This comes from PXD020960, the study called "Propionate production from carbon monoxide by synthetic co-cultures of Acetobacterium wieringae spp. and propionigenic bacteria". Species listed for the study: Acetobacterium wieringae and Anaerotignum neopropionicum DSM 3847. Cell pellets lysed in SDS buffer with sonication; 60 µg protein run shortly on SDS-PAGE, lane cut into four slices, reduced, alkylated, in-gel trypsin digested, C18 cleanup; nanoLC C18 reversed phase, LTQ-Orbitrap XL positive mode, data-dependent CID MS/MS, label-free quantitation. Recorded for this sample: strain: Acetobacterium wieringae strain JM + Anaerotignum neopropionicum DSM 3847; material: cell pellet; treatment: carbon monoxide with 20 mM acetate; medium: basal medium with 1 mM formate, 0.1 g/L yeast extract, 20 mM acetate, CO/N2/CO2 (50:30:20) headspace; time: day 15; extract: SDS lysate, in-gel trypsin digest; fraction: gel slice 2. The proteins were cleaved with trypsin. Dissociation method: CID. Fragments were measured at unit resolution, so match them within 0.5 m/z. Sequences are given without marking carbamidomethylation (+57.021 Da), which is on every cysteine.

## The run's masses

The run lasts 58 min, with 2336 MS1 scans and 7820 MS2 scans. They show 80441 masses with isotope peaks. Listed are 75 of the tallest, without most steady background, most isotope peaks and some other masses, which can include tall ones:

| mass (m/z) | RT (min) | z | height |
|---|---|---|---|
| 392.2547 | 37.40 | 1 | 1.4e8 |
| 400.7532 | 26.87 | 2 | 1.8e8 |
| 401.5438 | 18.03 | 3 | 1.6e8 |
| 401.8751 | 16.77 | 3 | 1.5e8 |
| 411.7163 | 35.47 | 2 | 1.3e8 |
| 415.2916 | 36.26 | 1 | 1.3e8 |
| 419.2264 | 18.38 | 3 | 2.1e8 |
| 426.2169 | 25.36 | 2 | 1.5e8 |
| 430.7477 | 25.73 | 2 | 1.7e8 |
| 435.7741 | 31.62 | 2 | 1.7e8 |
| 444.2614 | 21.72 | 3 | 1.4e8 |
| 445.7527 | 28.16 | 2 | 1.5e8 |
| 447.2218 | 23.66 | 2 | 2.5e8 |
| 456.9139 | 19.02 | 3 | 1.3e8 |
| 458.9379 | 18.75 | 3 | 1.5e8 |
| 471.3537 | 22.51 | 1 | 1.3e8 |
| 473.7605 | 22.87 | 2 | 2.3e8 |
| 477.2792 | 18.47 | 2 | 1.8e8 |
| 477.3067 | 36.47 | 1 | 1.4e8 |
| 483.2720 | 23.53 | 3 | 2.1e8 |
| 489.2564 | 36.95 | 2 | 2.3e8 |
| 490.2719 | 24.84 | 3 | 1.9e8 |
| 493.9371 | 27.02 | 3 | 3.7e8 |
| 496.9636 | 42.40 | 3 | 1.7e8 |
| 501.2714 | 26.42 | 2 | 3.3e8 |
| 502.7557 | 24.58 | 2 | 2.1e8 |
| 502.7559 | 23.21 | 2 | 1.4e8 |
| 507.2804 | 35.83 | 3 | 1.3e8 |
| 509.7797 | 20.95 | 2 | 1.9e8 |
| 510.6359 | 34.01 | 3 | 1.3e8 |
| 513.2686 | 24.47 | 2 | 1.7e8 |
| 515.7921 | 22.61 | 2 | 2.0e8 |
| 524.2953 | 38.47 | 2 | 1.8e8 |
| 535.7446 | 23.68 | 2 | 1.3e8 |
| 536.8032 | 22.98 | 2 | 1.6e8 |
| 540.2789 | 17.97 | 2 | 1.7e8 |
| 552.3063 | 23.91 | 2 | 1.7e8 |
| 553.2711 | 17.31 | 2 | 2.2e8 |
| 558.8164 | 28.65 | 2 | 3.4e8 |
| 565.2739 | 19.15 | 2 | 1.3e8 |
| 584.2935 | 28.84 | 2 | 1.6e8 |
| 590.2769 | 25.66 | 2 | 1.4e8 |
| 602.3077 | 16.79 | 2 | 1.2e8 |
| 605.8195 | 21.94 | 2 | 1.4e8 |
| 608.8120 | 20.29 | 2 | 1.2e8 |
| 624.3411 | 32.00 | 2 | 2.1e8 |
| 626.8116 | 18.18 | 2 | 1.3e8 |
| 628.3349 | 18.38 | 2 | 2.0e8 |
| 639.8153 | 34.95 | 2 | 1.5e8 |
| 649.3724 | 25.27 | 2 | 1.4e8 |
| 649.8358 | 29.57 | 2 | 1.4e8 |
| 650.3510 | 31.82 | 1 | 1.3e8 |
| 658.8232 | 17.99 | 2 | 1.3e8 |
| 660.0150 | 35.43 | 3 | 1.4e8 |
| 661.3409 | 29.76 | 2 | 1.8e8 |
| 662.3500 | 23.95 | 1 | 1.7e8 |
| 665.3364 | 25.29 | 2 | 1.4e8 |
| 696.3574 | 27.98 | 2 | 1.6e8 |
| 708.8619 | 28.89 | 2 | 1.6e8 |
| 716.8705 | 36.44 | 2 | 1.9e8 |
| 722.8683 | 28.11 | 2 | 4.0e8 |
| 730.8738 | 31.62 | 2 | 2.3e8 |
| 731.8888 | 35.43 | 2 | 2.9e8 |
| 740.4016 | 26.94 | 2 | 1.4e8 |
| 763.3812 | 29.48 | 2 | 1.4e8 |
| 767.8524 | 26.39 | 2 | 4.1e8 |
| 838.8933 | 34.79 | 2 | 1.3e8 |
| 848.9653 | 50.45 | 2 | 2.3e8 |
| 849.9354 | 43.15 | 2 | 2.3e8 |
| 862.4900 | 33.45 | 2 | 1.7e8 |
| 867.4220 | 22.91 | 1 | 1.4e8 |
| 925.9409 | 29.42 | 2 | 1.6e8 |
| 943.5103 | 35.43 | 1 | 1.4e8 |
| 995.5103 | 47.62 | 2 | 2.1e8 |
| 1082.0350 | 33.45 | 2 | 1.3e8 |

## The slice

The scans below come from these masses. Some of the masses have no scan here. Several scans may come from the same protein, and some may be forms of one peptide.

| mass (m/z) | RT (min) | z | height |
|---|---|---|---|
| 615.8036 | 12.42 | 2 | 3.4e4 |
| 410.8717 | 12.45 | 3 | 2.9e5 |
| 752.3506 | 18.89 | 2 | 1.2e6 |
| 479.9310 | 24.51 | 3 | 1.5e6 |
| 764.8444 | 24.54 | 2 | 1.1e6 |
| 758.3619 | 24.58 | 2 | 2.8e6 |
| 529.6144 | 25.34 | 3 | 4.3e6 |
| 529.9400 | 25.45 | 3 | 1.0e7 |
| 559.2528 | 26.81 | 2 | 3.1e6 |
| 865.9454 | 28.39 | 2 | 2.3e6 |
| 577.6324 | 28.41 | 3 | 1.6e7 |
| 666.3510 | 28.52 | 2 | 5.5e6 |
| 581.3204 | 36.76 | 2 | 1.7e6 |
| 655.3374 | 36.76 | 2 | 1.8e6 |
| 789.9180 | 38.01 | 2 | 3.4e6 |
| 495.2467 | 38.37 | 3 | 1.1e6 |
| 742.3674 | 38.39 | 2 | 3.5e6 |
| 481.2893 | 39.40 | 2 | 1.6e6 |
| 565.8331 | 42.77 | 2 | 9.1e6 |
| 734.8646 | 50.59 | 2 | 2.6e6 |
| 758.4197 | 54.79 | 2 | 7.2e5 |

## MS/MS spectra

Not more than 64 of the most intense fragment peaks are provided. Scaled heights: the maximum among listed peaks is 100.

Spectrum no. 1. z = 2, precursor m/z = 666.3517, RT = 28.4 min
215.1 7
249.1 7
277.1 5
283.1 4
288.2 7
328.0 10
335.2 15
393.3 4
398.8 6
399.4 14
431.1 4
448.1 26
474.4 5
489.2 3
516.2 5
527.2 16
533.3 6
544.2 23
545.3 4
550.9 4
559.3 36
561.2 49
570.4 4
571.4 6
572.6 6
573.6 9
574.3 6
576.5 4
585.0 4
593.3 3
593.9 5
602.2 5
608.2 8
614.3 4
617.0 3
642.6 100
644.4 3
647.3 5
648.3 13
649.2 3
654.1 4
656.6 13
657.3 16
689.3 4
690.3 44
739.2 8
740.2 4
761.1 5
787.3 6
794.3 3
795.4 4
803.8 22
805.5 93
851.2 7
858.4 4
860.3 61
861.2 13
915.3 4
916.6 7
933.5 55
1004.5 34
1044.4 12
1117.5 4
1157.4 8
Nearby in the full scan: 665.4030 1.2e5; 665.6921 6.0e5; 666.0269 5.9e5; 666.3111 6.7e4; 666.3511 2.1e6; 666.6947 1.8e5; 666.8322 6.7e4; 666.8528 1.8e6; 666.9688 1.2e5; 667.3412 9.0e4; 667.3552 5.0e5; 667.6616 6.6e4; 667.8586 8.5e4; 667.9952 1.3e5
Assigned peaks: y2 +IR at 288.2, y4 +GE at 474.4, y6 +PA at 642.6, y7 +Y at 805.5, y8 +Q at 933.5, y9 +A at 1004.5, y10 +L at 1117.5, y10^2 at 559.3, b2 +DV at 215.1, b3 +L at 328.0, b5 +AQ at 527.2, b6 +Y at 690.3, b8 +PA at 858.4, b10 +GE at 1044.4, b4 or y3-18 at 399.4, parent-18^2 at 657.3
Candidate: DVLAQYPAGEIR
Confidence: 99%

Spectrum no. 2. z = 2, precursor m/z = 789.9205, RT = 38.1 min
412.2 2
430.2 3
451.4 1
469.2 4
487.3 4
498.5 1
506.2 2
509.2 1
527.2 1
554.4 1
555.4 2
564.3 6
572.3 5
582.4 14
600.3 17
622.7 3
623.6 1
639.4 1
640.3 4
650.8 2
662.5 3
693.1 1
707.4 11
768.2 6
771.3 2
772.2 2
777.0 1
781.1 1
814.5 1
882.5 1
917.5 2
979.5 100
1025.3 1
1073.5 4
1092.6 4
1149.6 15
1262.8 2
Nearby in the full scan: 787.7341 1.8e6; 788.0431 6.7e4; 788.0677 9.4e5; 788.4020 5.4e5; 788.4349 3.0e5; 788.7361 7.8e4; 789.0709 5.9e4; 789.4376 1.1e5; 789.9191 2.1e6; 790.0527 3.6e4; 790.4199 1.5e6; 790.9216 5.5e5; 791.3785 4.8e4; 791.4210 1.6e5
Assigned peaks: y5 at 506.2, y6 +R at 662.5, y9 +PGY at 979.5, y10 +I at 1092.6, y11 +G at 1149.6, y12 +I at 1262.8, b5 at 430.2, b6 +G at 487.3, b7 +I at 600.3, b10 +PGY at 917.5, b11 +R at 1073.5, b15^2 at 707.4, b5-18 at 412.2, b6-18 at 469.2, b7-18 at 582.4, a7 at 572.3
Candidate: TSGAIGIPGYRPSGVF
Confidence: 99%

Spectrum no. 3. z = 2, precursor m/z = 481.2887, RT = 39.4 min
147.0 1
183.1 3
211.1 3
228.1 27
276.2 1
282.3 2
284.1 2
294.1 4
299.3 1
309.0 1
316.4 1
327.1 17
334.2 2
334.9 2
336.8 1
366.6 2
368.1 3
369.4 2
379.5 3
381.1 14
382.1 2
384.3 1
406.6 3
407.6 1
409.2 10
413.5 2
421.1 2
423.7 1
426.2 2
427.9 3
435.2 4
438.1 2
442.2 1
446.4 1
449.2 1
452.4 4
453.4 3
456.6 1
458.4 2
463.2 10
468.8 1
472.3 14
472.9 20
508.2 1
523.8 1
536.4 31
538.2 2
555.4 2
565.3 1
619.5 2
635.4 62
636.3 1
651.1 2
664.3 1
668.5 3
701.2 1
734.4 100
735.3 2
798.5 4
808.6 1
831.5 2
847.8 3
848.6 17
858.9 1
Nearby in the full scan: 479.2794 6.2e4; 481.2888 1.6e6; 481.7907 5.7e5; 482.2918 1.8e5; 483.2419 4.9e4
Assigned peaks: y2 +FK at 294.1, y4 +EI at 536.4, y5 +V at 635.4, y6 +V at 734.4, y7 +N at 848.6, b2 +IN at 228.1, b3 +V at 327.1, b4 +V at 426.2, b6 +EI at 668.5, b2-17 at 211.1, b4-17 at 409.2, b7-17 at 798.5, parent-18^2 at 472.3, y5 M+1 at 636.3, y6 M+1 at 735.3
Candidate: INVVEIFK
Confidence: 99%

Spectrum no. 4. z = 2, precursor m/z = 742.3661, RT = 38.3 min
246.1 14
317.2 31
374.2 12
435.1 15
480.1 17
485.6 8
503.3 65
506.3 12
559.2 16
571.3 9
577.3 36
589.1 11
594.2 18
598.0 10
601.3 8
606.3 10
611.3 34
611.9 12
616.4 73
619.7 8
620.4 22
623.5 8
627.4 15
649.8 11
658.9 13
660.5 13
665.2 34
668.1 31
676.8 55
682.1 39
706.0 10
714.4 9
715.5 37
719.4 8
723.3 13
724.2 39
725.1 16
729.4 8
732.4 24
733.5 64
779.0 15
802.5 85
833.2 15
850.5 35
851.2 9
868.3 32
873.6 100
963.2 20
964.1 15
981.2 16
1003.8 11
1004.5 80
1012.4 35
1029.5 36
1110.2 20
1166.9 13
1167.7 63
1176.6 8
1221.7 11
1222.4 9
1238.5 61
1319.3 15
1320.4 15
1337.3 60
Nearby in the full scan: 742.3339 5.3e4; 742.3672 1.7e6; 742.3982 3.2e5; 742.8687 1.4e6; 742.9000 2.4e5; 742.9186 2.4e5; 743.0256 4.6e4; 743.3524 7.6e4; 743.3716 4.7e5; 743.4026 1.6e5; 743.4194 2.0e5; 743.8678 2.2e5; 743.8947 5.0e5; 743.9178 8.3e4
Assigned peaks: y3 +QVK at 374.2, y4 +E at 503.3, y5 +I at 616.4, y6 +V at 715.5, y7 +S at 802.5, y8 +A at 873.6, y9 +M at 1004.5, y10 +Y at 1167.7, y12^2 +NA at 676.8, b3 +MNA at 317.2, b4 +Y at 480.1, b5 +M at 611.3, b6 +A at 682.1, b8 +SV at 868.3, b5-17 at 594.2, b8-17 at 851.2, b2 or y2 at 246.1, y11-17 or b11-17 at 1221.7, y11 or b11 at 1238.5, parent-18^2 at 733.5
Candidate: MNAYMASVIEQVK
Confidence: 99%

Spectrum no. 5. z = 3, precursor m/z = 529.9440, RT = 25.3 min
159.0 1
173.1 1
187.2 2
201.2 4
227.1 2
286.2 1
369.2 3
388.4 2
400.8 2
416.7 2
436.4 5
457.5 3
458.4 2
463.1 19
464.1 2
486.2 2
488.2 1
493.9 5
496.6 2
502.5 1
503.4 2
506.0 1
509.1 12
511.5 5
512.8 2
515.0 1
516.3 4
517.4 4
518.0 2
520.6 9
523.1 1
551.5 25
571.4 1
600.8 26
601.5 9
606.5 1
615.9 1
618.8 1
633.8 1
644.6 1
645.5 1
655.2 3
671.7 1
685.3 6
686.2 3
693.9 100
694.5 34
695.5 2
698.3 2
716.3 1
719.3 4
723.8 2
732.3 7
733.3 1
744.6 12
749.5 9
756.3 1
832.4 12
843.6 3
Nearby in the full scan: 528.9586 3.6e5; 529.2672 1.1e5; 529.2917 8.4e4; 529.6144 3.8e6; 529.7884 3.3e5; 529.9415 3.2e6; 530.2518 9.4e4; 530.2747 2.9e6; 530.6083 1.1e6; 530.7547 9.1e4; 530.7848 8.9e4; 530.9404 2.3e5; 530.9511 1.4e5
Assigned peaks: y4 at 516.3, y8^2 at 436.4, y9^2 +D at 493.9, y10^2 +D at 551.5, y12^2 +WV at 693.9, y12^3 at 463.1, y13^2 +T at 744.6, b2 +VT at 201.2, b4 +WV at 486.2, b3-18 at 369.2
Candidate: VTWVDDAGKVQVNR as its M+1 isotope
Confidence: 85%
Competing matches: VTWVDDAGKVQ[Deamidated]VNR (prob. 5%)
A deamidated peptide is hard to tell from a heavier isotope of the unmodified one.

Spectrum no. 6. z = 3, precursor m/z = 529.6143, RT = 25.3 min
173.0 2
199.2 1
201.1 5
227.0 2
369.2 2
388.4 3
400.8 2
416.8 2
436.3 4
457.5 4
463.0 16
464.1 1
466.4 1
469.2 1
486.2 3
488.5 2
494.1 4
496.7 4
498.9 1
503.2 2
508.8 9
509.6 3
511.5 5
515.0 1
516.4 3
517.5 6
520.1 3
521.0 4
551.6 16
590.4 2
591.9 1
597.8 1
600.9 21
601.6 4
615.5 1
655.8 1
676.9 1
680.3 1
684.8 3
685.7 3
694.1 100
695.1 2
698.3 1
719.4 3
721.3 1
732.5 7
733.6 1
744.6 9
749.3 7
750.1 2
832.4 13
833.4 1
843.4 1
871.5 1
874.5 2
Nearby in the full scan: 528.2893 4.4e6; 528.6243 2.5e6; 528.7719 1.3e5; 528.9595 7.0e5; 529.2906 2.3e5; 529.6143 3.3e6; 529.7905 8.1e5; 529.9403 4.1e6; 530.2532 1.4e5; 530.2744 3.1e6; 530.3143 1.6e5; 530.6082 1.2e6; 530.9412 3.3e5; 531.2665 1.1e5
Assigned peaks: y3 +VNR at 388.4, y4 +Q at 516.4, y7^2 +GKV at 400.8, y8^2 +A at 436.3, y9^2 +D at 494.1, y10^2 +D at 551.6, y12^2 +WV at 694.1, y12^3 at 463.0, y13^2 +T at 744.6, b2 +VT at 201.1, b4 +WV at 486.2
Candidate: VTWVDDAGKVQVNR
Confidence: 99%

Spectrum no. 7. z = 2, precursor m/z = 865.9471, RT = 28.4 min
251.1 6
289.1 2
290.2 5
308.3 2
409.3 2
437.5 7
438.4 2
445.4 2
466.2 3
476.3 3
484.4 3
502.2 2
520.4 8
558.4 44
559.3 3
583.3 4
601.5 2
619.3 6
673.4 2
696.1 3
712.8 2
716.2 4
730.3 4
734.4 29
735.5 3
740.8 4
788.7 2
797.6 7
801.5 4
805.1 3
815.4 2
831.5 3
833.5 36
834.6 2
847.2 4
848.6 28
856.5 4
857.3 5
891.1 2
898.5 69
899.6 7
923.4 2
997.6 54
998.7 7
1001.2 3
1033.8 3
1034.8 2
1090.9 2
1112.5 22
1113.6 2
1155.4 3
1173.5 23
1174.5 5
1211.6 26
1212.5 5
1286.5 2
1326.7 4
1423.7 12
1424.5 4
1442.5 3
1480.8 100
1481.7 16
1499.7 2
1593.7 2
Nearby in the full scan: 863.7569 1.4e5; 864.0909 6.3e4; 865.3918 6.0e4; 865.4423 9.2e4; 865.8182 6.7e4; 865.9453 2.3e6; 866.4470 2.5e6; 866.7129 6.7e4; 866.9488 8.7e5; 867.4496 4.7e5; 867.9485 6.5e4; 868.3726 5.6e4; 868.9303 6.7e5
Assigned peaks: y3 +GGR at 289.1, y5 +GV at 445.4, y6 +I at 558.4, y7 +D at 673.4, y8 +G at 730.3, y9 +A at 801.5, y10 +P at 898.5, y11 +V at 997.6, y12 +D at 1112.5, y13 +V at 1211.6, y14 +D at 1326.7, y15 +P at 1423.7, y16 +G at 1480.8, y16^2 at 740.8, y17^2 +I at 797.6, b2 +HI at 251.1, b3 +G at 308.3, b5 +PD at 520.4, b6 +V at 619.3, b7 +D at 734.4, b8 +V at 833.5, b12 at 1173.5, b16 at 1499.7, b3-18 at 290.2, b5-18 at 502.2, b7-18 at 716.2, b8-18 at 815.4, b12-18 at 1155.4, y6 M+1 at 559.3, b7 M+1 at 735.5, b8 M+1 at 834.6, y10 M+1 at 899.6, y11 M+1 at 998.7, y12 M+1 at 1113.6, b12 M+1 at 1174.5, y13 M+1 at 1212.5, y15 M+1 at 1424.5
Candidate: HIGPDVDVPAGDIGVGGR
Confidence: 99%

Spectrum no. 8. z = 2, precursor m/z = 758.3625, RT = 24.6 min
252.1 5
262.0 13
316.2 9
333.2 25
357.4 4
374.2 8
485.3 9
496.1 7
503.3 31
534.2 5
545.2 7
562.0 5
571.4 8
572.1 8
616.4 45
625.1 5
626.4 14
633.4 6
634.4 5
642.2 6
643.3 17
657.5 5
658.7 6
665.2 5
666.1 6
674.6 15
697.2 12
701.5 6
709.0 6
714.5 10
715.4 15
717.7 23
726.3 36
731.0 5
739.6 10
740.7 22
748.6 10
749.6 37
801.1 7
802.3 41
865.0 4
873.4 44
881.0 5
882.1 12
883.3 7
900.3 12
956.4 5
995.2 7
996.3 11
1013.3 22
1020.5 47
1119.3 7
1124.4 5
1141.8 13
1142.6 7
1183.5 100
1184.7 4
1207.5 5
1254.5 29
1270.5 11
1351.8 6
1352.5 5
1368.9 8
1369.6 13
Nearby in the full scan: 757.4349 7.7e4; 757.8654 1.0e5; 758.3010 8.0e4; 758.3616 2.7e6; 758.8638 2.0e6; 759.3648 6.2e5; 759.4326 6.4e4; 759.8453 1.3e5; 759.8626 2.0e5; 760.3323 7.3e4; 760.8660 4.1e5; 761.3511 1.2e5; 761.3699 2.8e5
Compared with scan 4, this peptide measures about 31.99 Da heavier. Recurring here: that scan's y3, y4, y5, y6, y7 and y8. Moved by the same mass: that scan's b5 to 643.3, b8 to 900.3.
Assigned peaks: y3 +QVK at 374.2, y4 +E at 503.3, y5 +I at 616.4, y6 +V at 715.4, y7 +S at 802.3, y8 +A at 873.4, y9 +M[Oxidation] at 1020.5, y10 +Y at 1183.5, y11 +A at 1254.5, b2 +M[Oxidation]N at 262.0, b3 +A at 333.2, b4 +Y at 496.1, b5 +M[Oxidation] at 643.3, b7 +AS at 801.1, b8 +V at 900.3, b9 +I at 1013.3, b11 +EQ at 1270.5, b12 +V at 1369.6, y4-18 at 485.3, b3-17 at 316.2, b5-18 at 625.1, b6-17 at 697.2, b8-18 at 882.1, b9-17 at 996.3, b10-18 at 1124.4, b12-17 at 1352.5, parent-18^2 at 749.6
Candidate: M[Oxidation]NAYM[Oxidation]ASVIEQVK
Confidence: 99%

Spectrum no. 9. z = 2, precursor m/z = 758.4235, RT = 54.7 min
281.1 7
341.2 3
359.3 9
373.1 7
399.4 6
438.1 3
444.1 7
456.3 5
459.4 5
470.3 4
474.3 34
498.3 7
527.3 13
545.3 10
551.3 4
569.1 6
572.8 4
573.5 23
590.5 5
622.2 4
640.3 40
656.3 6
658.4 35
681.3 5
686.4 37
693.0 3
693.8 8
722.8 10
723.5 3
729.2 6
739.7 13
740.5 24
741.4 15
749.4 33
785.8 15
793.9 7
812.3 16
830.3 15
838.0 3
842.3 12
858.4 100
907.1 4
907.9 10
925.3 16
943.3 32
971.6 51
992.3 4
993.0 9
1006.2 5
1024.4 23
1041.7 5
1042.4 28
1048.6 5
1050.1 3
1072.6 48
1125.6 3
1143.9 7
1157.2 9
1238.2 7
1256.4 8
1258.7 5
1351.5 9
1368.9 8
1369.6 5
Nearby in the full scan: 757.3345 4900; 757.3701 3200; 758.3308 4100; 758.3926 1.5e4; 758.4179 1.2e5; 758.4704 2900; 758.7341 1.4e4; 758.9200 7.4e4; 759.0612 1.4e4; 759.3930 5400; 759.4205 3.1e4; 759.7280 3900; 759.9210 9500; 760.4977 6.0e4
Assigned peaks: y3 +VLK at 359.3, y4 +D at 474.3, y5 +V at 573.5, y6 +I at 686.4, y8 +TA at 858.4, y9 +I at 971.6, y10 +T at 1072.6, y12 +DA at 1258.7, y14^2 +DA at 722.8, b4 at 373.1, b5 +A at 444.1, b6 +T at 545.3, b7 +I at 658.4, b9 +TA at 830.3, b10 +I at 943.3, b11 +V at 1042.4, b13 +DV at 1256.4, b14 +L at 1369.6, y3-18 at 341.2, y4-18 at 456.3, y7-17 at 740.5, y11-18 at 1125.6, b6-18 at 527.3, b7-18 at 640.3, b9-18 at 812.3, b10-18 at 925.3, b11-18 at 1024.4, b14-18 at 1351.5, parent-18^2 at 749.4
Candidate: ADADATITAIVDVLK
Confidence: 90%

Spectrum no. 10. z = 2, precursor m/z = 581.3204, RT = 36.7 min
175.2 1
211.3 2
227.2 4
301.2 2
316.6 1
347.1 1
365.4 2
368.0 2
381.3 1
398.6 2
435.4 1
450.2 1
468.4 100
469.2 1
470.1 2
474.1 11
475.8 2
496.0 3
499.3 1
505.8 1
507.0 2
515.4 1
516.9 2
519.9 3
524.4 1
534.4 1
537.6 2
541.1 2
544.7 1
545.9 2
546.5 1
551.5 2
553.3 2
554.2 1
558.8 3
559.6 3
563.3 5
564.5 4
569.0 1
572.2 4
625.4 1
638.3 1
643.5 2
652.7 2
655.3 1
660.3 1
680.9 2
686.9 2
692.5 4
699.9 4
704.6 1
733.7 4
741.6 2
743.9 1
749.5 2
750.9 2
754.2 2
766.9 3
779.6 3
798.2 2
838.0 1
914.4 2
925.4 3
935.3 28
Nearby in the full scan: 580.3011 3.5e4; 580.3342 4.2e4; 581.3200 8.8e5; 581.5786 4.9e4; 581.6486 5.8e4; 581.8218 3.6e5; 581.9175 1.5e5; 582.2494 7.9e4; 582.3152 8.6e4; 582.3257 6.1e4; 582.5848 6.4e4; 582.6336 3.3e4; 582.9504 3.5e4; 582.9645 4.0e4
Assigned peaks: y8 at 935.3, y8^2 at 468.4, b2 +LL at 227.2, parent-18^2 at 572.2
Candidate: LLPAEMVNFK
Confidence: 98%

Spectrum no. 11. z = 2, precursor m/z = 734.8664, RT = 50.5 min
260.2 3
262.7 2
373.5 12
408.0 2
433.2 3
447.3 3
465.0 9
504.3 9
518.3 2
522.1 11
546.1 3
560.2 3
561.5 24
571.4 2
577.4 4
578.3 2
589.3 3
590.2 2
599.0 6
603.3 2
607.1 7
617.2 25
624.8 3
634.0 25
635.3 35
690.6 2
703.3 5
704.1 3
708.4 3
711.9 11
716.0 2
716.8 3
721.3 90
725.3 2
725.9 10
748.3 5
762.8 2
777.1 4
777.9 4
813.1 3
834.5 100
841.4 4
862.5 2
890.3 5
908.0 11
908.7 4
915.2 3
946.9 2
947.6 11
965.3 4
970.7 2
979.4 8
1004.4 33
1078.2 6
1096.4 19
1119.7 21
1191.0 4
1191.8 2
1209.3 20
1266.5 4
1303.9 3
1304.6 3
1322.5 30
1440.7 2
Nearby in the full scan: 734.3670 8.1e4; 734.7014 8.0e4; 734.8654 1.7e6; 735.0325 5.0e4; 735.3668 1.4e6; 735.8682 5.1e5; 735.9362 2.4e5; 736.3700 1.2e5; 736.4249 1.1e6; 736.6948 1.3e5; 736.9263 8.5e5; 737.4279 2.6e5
Assigned peaks: y2 +LK at 260.2, y3 +L at 373.5, y4 +M at 504.3, y5 +G at 561.5, y6 +C at 721.3, y7 +I at 834.5, y8 +L at 947.6, y9 +G at 1004.4, y10 +D at 1119.7, y10^2 at 560.2, y11 +F at 1266.5, y11^2 at 634.0, b4 at 465.0, b5 +G at 522.1, b6 +L at 635.3, b7 +I at 748.3, b9 +CG at 965.3, b10 +M at 1096.4, b11 +L at 1209.3, b12 +L at 1322.5, y6-18 at 703.3, b6-18 at 617.2, b8-18 at 890.3, b12-18 at 1304.6, a6 at 607.1, parent-18^2 at 725.9, y6-18 M+1 at 704.1
Candidate: SDFDGLICGMLLK
Confidence: 99%

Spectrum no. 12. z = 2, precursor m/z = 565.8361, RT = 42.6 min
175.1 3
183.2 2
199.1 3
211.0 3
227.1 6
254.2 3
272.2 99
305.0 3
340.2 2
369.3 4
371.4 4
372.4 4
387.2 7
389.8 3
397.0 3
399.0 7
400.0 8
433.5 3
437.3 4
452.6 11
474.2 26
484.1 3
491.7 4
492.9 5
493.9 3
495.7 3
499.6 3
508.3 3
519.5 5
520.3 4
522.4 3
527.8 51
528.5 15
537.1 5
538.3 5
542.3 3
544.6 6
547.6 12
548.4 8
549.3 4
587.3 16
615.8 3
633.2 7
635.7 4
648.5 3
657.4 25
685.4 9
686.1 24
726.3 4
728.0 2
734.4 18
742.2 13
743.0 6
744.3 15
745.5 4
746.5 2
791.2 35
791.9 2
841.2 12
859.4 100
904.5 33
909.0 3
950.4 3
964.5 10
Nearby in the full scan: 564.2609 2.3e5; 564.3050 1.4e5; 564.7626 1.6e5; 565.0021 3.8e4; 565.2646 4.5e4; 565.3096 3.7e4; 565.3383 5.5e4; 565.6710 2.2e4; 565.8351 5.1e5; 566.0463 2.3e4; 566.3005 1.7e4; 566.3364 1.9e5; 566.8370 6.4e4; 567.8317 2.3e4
Assigned peaks: y1 +R at 175.1, y2 +P at 272.2, y3 +D at 387.2, y4 +S at 474.2, y5 +I at 587.3, y6 +F at 734.4, y8 +LG at 904.5, y8^2 at 452.6, b2 +IL at 227.1, b3 +L at 340.2, b6 +GFI at 657.4, b8 +SD at 859.4, y2-18 at 254.2, a2 at 199.1, a4 at 369.3
Candidate: ILLGFISDPR
Confidence: 99%

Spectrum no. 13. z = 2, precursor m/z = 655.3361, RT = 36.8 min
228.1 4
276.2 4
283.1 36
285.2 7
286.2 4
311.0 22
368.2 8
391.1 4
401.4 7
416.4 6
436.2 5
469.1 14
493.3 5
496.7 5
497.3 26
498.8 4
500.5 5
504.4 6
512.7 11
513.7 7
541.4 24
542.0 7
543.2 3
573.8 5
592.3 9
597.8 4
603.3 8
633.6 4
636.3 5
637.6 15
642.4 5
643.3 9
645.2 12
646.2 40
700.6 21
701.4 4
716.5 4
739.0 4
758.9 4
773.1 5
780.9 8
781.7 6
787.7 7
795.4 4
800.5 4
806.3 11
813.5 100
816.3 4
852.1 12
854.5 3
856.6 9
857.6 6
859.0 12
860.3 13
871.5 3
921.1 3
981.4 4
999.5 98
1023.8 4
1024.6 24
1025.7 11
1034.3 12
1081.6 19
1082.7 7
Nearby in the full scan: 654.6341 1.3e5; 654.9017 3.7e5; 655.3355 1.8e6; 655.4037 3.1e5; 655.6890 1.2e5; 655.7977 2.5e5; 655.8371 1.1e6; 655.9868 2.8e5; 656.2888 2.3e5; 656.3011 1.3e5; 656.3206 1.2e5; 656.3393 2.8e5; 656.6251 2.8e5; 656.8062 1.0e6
Assigned peaks: y2 +EK at 276.2, y3 +D at 391.1, y4 +L at 504.4, y5 +V at 603.3, y6 +L at 716.5, y7 +P at 813.5, y9 +GE at 999.5, b2 +YF at 311.0, b3 +G at 368.2, b4 +E at 497.3, b7 +PLV at 806.3, b9 +LD at 1034.3, y7-18 at 795.4, a2 at 283.1, a4 at 469.1, parent-18^2 at 646.2
Candidate: YFGEPLVLDEK
Confidence: 99%

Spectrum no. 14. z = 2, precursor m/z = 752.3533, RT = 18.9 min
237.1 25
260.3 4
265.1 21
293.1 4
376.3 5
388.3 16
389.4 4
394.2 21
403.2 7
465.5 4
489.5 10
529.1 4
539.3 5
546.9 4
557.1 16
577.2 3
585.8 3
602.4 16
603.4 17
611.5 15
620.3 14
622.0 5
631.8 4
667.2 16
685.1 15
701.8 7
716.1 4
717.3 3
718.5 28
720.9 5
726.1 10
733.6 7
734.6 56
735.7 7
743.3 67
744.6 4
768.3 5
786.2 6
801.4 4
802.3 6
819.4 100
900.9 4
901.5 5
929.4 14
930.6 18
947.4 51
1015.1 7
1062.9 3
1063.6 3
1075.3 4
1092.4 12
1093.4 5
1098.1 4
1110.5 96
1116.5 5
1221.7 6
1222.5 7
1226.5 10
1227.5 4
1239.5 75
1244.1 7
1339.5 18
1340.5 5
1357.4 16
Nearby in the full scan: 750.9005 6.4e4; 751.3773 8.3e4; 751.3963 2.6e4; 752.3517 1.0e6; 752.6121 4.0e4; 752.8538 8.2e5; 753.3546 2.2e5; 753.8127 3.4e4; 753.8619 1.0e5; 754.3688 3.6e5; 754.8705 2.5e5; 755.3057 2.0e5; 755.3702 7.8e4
Assigned peaks: y2 +LK at 260.3, y3 +Q at 388.3, y4 +T at 489.5, y5 +N at 603.4, y6 +D at 718.5, y7 +T at 819.4, y8 +Q at 947.4, y9 +Y at 1110.5, y10 +E at 1239.5, y10^2 at 620.3, y11^2 +Y at 701.8, b2 +TY at 265.1, b3 +E at 394.2, b4 +Y at 557.1, b5 +Q at 685.1, b6 +T at 786.2, b9 +DNT at 1116.5, b11 +QL at 1357.4, y7-18 at 801.4, y7-17 at 802.3, y8-18 at 929.4, y9-18 at 1092.4, y10-17 at 1222.5, y10-18^2 at 611.5, b3-18 at 376.3, b4-18 at 539.3, b5-18 at 667.2, b6-18 at 768.3, b10-18 at 1226.5, b11-18 at 1339.5, a2 at 237.1, a4 at 529.1, parent-18^2 at 743.3, y3 M+1 at 389.4
Candidate: TYEYQTDNTQLK
Confidence: 99%

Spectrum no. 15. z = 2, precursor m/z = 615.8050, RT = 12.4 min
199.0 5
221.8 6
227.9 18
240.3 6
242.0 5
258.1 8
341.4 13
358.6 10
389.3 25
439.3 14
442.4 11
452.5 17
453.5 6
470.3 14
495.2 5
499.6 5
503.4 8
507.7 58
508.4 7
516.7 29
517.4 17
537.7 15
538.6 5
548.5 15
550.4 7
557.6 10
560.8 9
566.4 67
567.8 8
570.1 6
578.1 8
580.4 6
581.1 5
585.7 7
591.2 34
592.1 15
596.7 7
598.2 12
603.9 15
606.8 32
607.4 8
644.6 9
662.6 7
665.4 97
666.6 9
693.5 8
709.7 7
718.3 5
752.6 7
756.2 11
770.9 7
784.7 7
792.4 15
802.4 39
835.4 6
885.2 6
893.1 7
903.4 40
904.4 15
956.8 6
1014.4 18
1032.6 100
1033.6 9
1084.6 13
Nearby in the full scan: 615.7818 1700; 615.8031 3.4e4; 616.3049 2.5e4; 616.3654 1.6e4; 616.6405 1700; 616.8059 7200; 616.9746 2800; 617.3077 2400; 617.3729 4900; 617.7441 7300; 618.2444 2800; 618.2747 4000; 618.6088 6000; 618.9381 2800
Assigned peaks: y3 +YEK at 439.3, y5 +PE at 665.4, y6 +H at 802.4, y7 +T at 903.4, y7^2 at 452.5, y8 +E at 1032.6, y8^2 at 516.7, b7 at 792.4, b9 +YE at 1084.6, b5 or y9^2 at 566.4, parent-18^2 at 606.8, y7 M+1 at 904.4, y8 M+1 at 1033.6
Candidate: VVETHPEYEK
Confidence: 99%

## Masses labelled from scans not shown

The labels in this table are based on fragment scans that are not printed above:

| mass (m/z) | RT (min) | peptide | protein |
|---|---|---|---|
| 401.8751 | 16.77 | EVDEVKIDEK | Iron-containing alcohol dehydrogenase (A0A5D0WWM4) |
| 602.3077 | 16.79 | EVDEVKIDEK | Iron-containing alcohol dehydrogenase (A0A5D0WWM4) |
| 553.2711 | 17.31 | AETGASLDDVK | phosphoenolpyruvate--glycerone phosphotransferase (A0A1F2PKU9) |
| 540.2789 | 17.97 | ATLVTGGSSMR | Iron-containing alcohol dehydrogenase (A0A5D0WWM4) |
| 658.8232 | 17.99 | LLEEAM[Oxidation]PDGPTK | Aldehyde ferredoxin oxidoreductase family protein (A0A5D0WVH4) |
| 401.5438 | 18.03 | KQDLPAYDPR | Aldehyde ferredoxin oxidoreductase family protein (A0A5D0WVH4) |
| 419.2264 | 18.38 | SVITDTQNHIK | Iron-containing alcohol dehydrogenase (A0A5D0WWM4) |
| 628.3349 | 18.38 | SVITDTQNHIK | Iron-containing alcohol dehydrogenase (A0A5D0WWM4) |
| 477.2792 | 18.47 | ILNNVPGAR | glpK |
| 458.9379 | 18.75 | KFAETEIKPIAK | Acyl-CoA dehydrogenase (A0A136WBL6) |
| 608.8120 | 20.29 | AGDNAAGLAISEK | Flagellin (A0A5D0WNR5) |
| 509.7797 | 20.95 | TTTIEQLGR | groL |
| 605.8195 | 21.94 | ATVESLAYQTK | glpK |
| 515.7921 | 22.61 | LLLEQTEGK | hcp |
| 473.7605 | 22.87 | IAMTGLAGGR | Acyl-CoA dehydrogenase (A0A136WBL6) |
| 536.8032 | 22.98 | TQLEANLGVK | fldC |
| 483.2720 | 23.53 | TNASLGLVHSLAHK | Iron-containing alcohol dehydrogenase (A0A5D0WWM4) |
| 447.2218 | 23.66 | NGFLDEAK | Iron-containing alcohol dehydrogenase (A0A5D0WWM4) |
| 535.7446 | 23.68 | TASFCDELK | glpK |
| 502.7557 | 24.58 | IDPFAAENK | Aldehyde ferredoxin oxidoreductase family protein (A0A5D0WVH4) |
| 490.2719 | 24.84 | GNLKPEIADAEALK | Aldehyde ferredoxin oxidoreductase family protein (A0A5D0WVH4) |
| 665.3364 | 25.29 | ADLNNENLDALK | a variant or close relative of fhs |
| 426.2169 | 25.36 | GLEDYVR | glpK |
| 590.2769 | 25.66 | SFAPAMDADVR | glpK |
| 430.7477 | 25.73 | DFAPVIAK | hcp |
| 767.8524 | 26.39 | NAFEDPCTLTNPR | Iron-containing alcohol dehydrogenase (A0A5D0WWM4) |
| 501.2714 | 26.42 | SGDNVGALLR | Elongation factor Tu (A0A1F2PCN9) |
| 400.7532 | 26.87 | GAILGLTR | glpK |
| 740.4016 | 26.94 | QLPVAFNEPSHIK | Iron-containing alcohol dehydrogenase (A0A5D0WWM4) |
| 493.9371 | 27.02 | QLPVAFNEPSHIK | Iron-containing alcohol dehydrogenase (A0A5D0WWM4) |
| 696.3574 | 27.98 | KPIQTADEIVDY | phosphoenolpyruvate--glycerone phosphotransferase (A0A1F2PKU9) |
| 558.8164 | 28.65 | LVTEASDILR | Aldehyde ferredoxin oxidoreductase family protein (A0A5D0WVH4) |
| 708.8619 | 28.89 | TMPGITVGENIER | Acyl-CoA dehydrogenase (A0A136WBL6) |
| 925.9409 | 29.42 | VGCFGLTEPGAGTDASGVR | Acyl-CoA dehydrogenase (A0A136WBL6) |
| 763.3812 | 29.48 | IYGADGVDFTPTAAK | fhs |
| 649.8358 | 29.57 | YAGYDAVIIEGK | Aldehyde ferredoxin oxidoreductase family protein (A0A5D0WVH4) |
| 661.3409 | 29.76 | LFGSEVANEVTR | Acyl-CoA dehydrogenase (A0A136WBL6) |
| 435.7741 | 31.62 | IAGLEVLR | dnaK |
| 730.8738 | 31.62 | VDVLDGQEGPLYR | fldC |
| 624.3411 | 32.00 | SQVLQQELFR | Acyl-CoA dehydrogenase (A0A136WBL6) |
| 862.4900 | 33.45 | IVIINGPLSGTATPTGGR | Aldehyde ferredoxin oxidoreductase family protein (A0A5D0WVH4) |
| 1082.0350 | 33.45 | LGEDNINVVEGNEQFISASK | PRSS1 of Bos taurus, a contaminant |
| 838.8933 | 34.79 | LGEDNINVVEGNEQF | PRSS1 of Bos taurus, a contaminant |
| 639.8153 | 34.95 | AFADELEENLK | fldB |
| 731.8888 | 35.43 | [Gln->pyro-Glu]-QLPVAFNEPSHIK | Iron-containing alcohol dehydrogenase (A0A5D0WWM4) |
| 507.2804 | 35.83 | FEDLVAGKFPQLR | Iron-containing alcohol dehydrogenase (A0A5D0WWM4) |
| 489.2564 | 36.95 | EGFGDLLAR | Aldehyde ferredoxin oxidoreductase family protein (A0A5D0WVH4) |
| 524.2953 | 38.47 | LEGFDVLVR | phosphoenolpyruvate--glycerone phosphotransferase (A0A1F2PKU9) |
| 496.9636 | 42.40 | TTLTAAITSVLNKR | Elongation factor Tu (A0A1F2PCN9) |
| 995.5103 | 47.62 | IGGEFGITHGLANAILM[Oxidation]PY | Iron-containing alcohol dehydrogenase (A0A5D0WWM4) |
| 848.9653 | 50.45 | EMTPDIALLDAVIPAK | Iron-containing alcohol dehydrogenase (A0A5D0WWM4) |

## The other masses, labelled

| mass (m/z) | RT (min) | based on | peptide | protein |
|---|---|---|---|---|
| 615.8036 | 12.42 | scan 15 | VVETHPEYEK | gdh |
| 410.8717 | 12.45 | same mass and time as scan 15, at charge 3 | VVETHPEYEK | gdh |
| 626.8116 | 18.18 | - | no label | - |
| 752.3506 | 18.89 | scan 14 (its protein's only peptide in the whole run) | TYEYQTDNTQLK | G5 domain protein (A0A136WC29) (rests on one peptide) |
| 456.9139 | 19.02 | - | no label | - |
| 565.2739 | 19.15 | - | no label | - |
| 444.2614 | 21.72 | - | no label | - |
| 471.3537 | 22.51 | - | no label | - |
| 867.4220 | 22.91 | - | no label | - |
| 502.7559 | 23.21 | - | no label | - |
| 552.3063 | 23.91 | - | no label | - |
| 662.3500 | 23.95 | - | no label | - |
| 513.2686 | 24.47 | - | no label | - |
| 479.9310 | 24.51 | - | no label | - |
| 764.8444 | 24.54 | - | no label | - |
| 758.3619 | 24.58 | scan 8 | M[Oxidation]NAYM[Oxidation]ASVIEQVK | gdh |
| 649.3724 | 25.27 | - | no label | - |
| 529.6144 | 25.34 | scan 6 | VTWVDDAGKVQVNR | gdh |
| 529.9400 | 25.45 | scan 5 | VTWVDDAGKVQVNR as its M+1 isotope | gdh |
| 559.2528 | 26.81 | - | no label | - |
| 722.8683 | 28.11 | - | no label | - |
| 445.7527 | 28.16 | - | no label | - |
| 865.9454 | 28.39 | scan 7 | HIGPDVDVPAGDIGVGGR | gdh |
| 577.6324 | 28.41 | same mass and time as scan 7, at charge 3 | HIGPDVDVPAGDIGVGGR | gdh |
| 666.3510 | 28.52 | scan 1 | DVLAQYPAGEIR | FAD-binding protein (A0A5D0WIT0) |
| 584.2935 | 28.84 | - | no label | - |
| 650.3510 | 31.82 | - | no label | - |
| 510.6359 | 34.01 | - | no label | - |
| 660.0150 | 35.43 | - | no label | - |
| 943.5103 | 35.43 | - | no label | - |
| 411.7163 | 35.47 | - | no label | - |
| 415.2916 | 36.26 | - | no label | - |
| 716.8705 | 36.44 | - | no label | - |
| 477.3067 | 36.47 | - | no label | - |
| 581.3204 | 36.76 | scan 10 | LLPAEMVNFK | FAD-binding protein (A0A5D0WIT0) |
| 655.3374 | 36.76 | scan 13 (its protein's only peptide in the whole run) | YFGEPLVLDEK | cinA (rests on one peptide) |
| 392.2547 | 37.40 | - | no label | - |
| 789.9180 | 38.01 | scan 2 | TSGAIGIPGYRPSGVF | FAD-binding protein (A0A5D0WIT0) |
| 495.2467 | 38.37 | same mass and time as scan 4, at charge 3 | MNAYMASVIEQVK | gdh |
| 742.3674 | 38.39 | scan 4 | MNAYMASVIEQVK | gdh |
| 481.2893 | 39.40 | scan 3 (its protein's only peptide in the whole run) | INVVEIFK | Site-specific DNA-methyltransferase (A0A5D0WJY9) (rests on one peptide) |
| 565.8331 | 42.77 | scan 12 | ILLGFISDPR | Exopolyphosphatase (A0ABY6H9Q2) |
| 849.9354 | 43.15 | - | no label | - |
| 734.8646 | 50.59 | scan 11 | SDFDGLICGMLLK | Exopolyphosphatase (A0ABY6H9Q2) |
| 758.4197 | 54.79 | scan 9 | ADADATITAIVDVLK | Exopolyphosphatase (A0ABY6H9Q2) |

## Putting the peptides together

- Scans 1, 2 and 10: 3 peptides of FAD-binding protein (FXB42_16685, A0A5D0WIT0, Acetobacterium wieringae). These scans cover residues 126-141, 392-401 and 405-416 of its 423 residues.
- Scans 4, 5, 6, 7, 8 and 15: 4 peptides of Glutamate dehydrogenase (gdh, A0A136WBS5, Anaerotignum neopropionicum). These scans cover residues 1-13, 36-45, 63-76 and 155-172 of its 448 residues.
- Scans 9, 11 and 12: 3 peptides of Exopolyphosphatase (LNN31_10490, A0ABY6H9Q2, Acetobacterium wieringae). These scans cover residues 7-19, 131-140 and 287-301 of its 303 residues.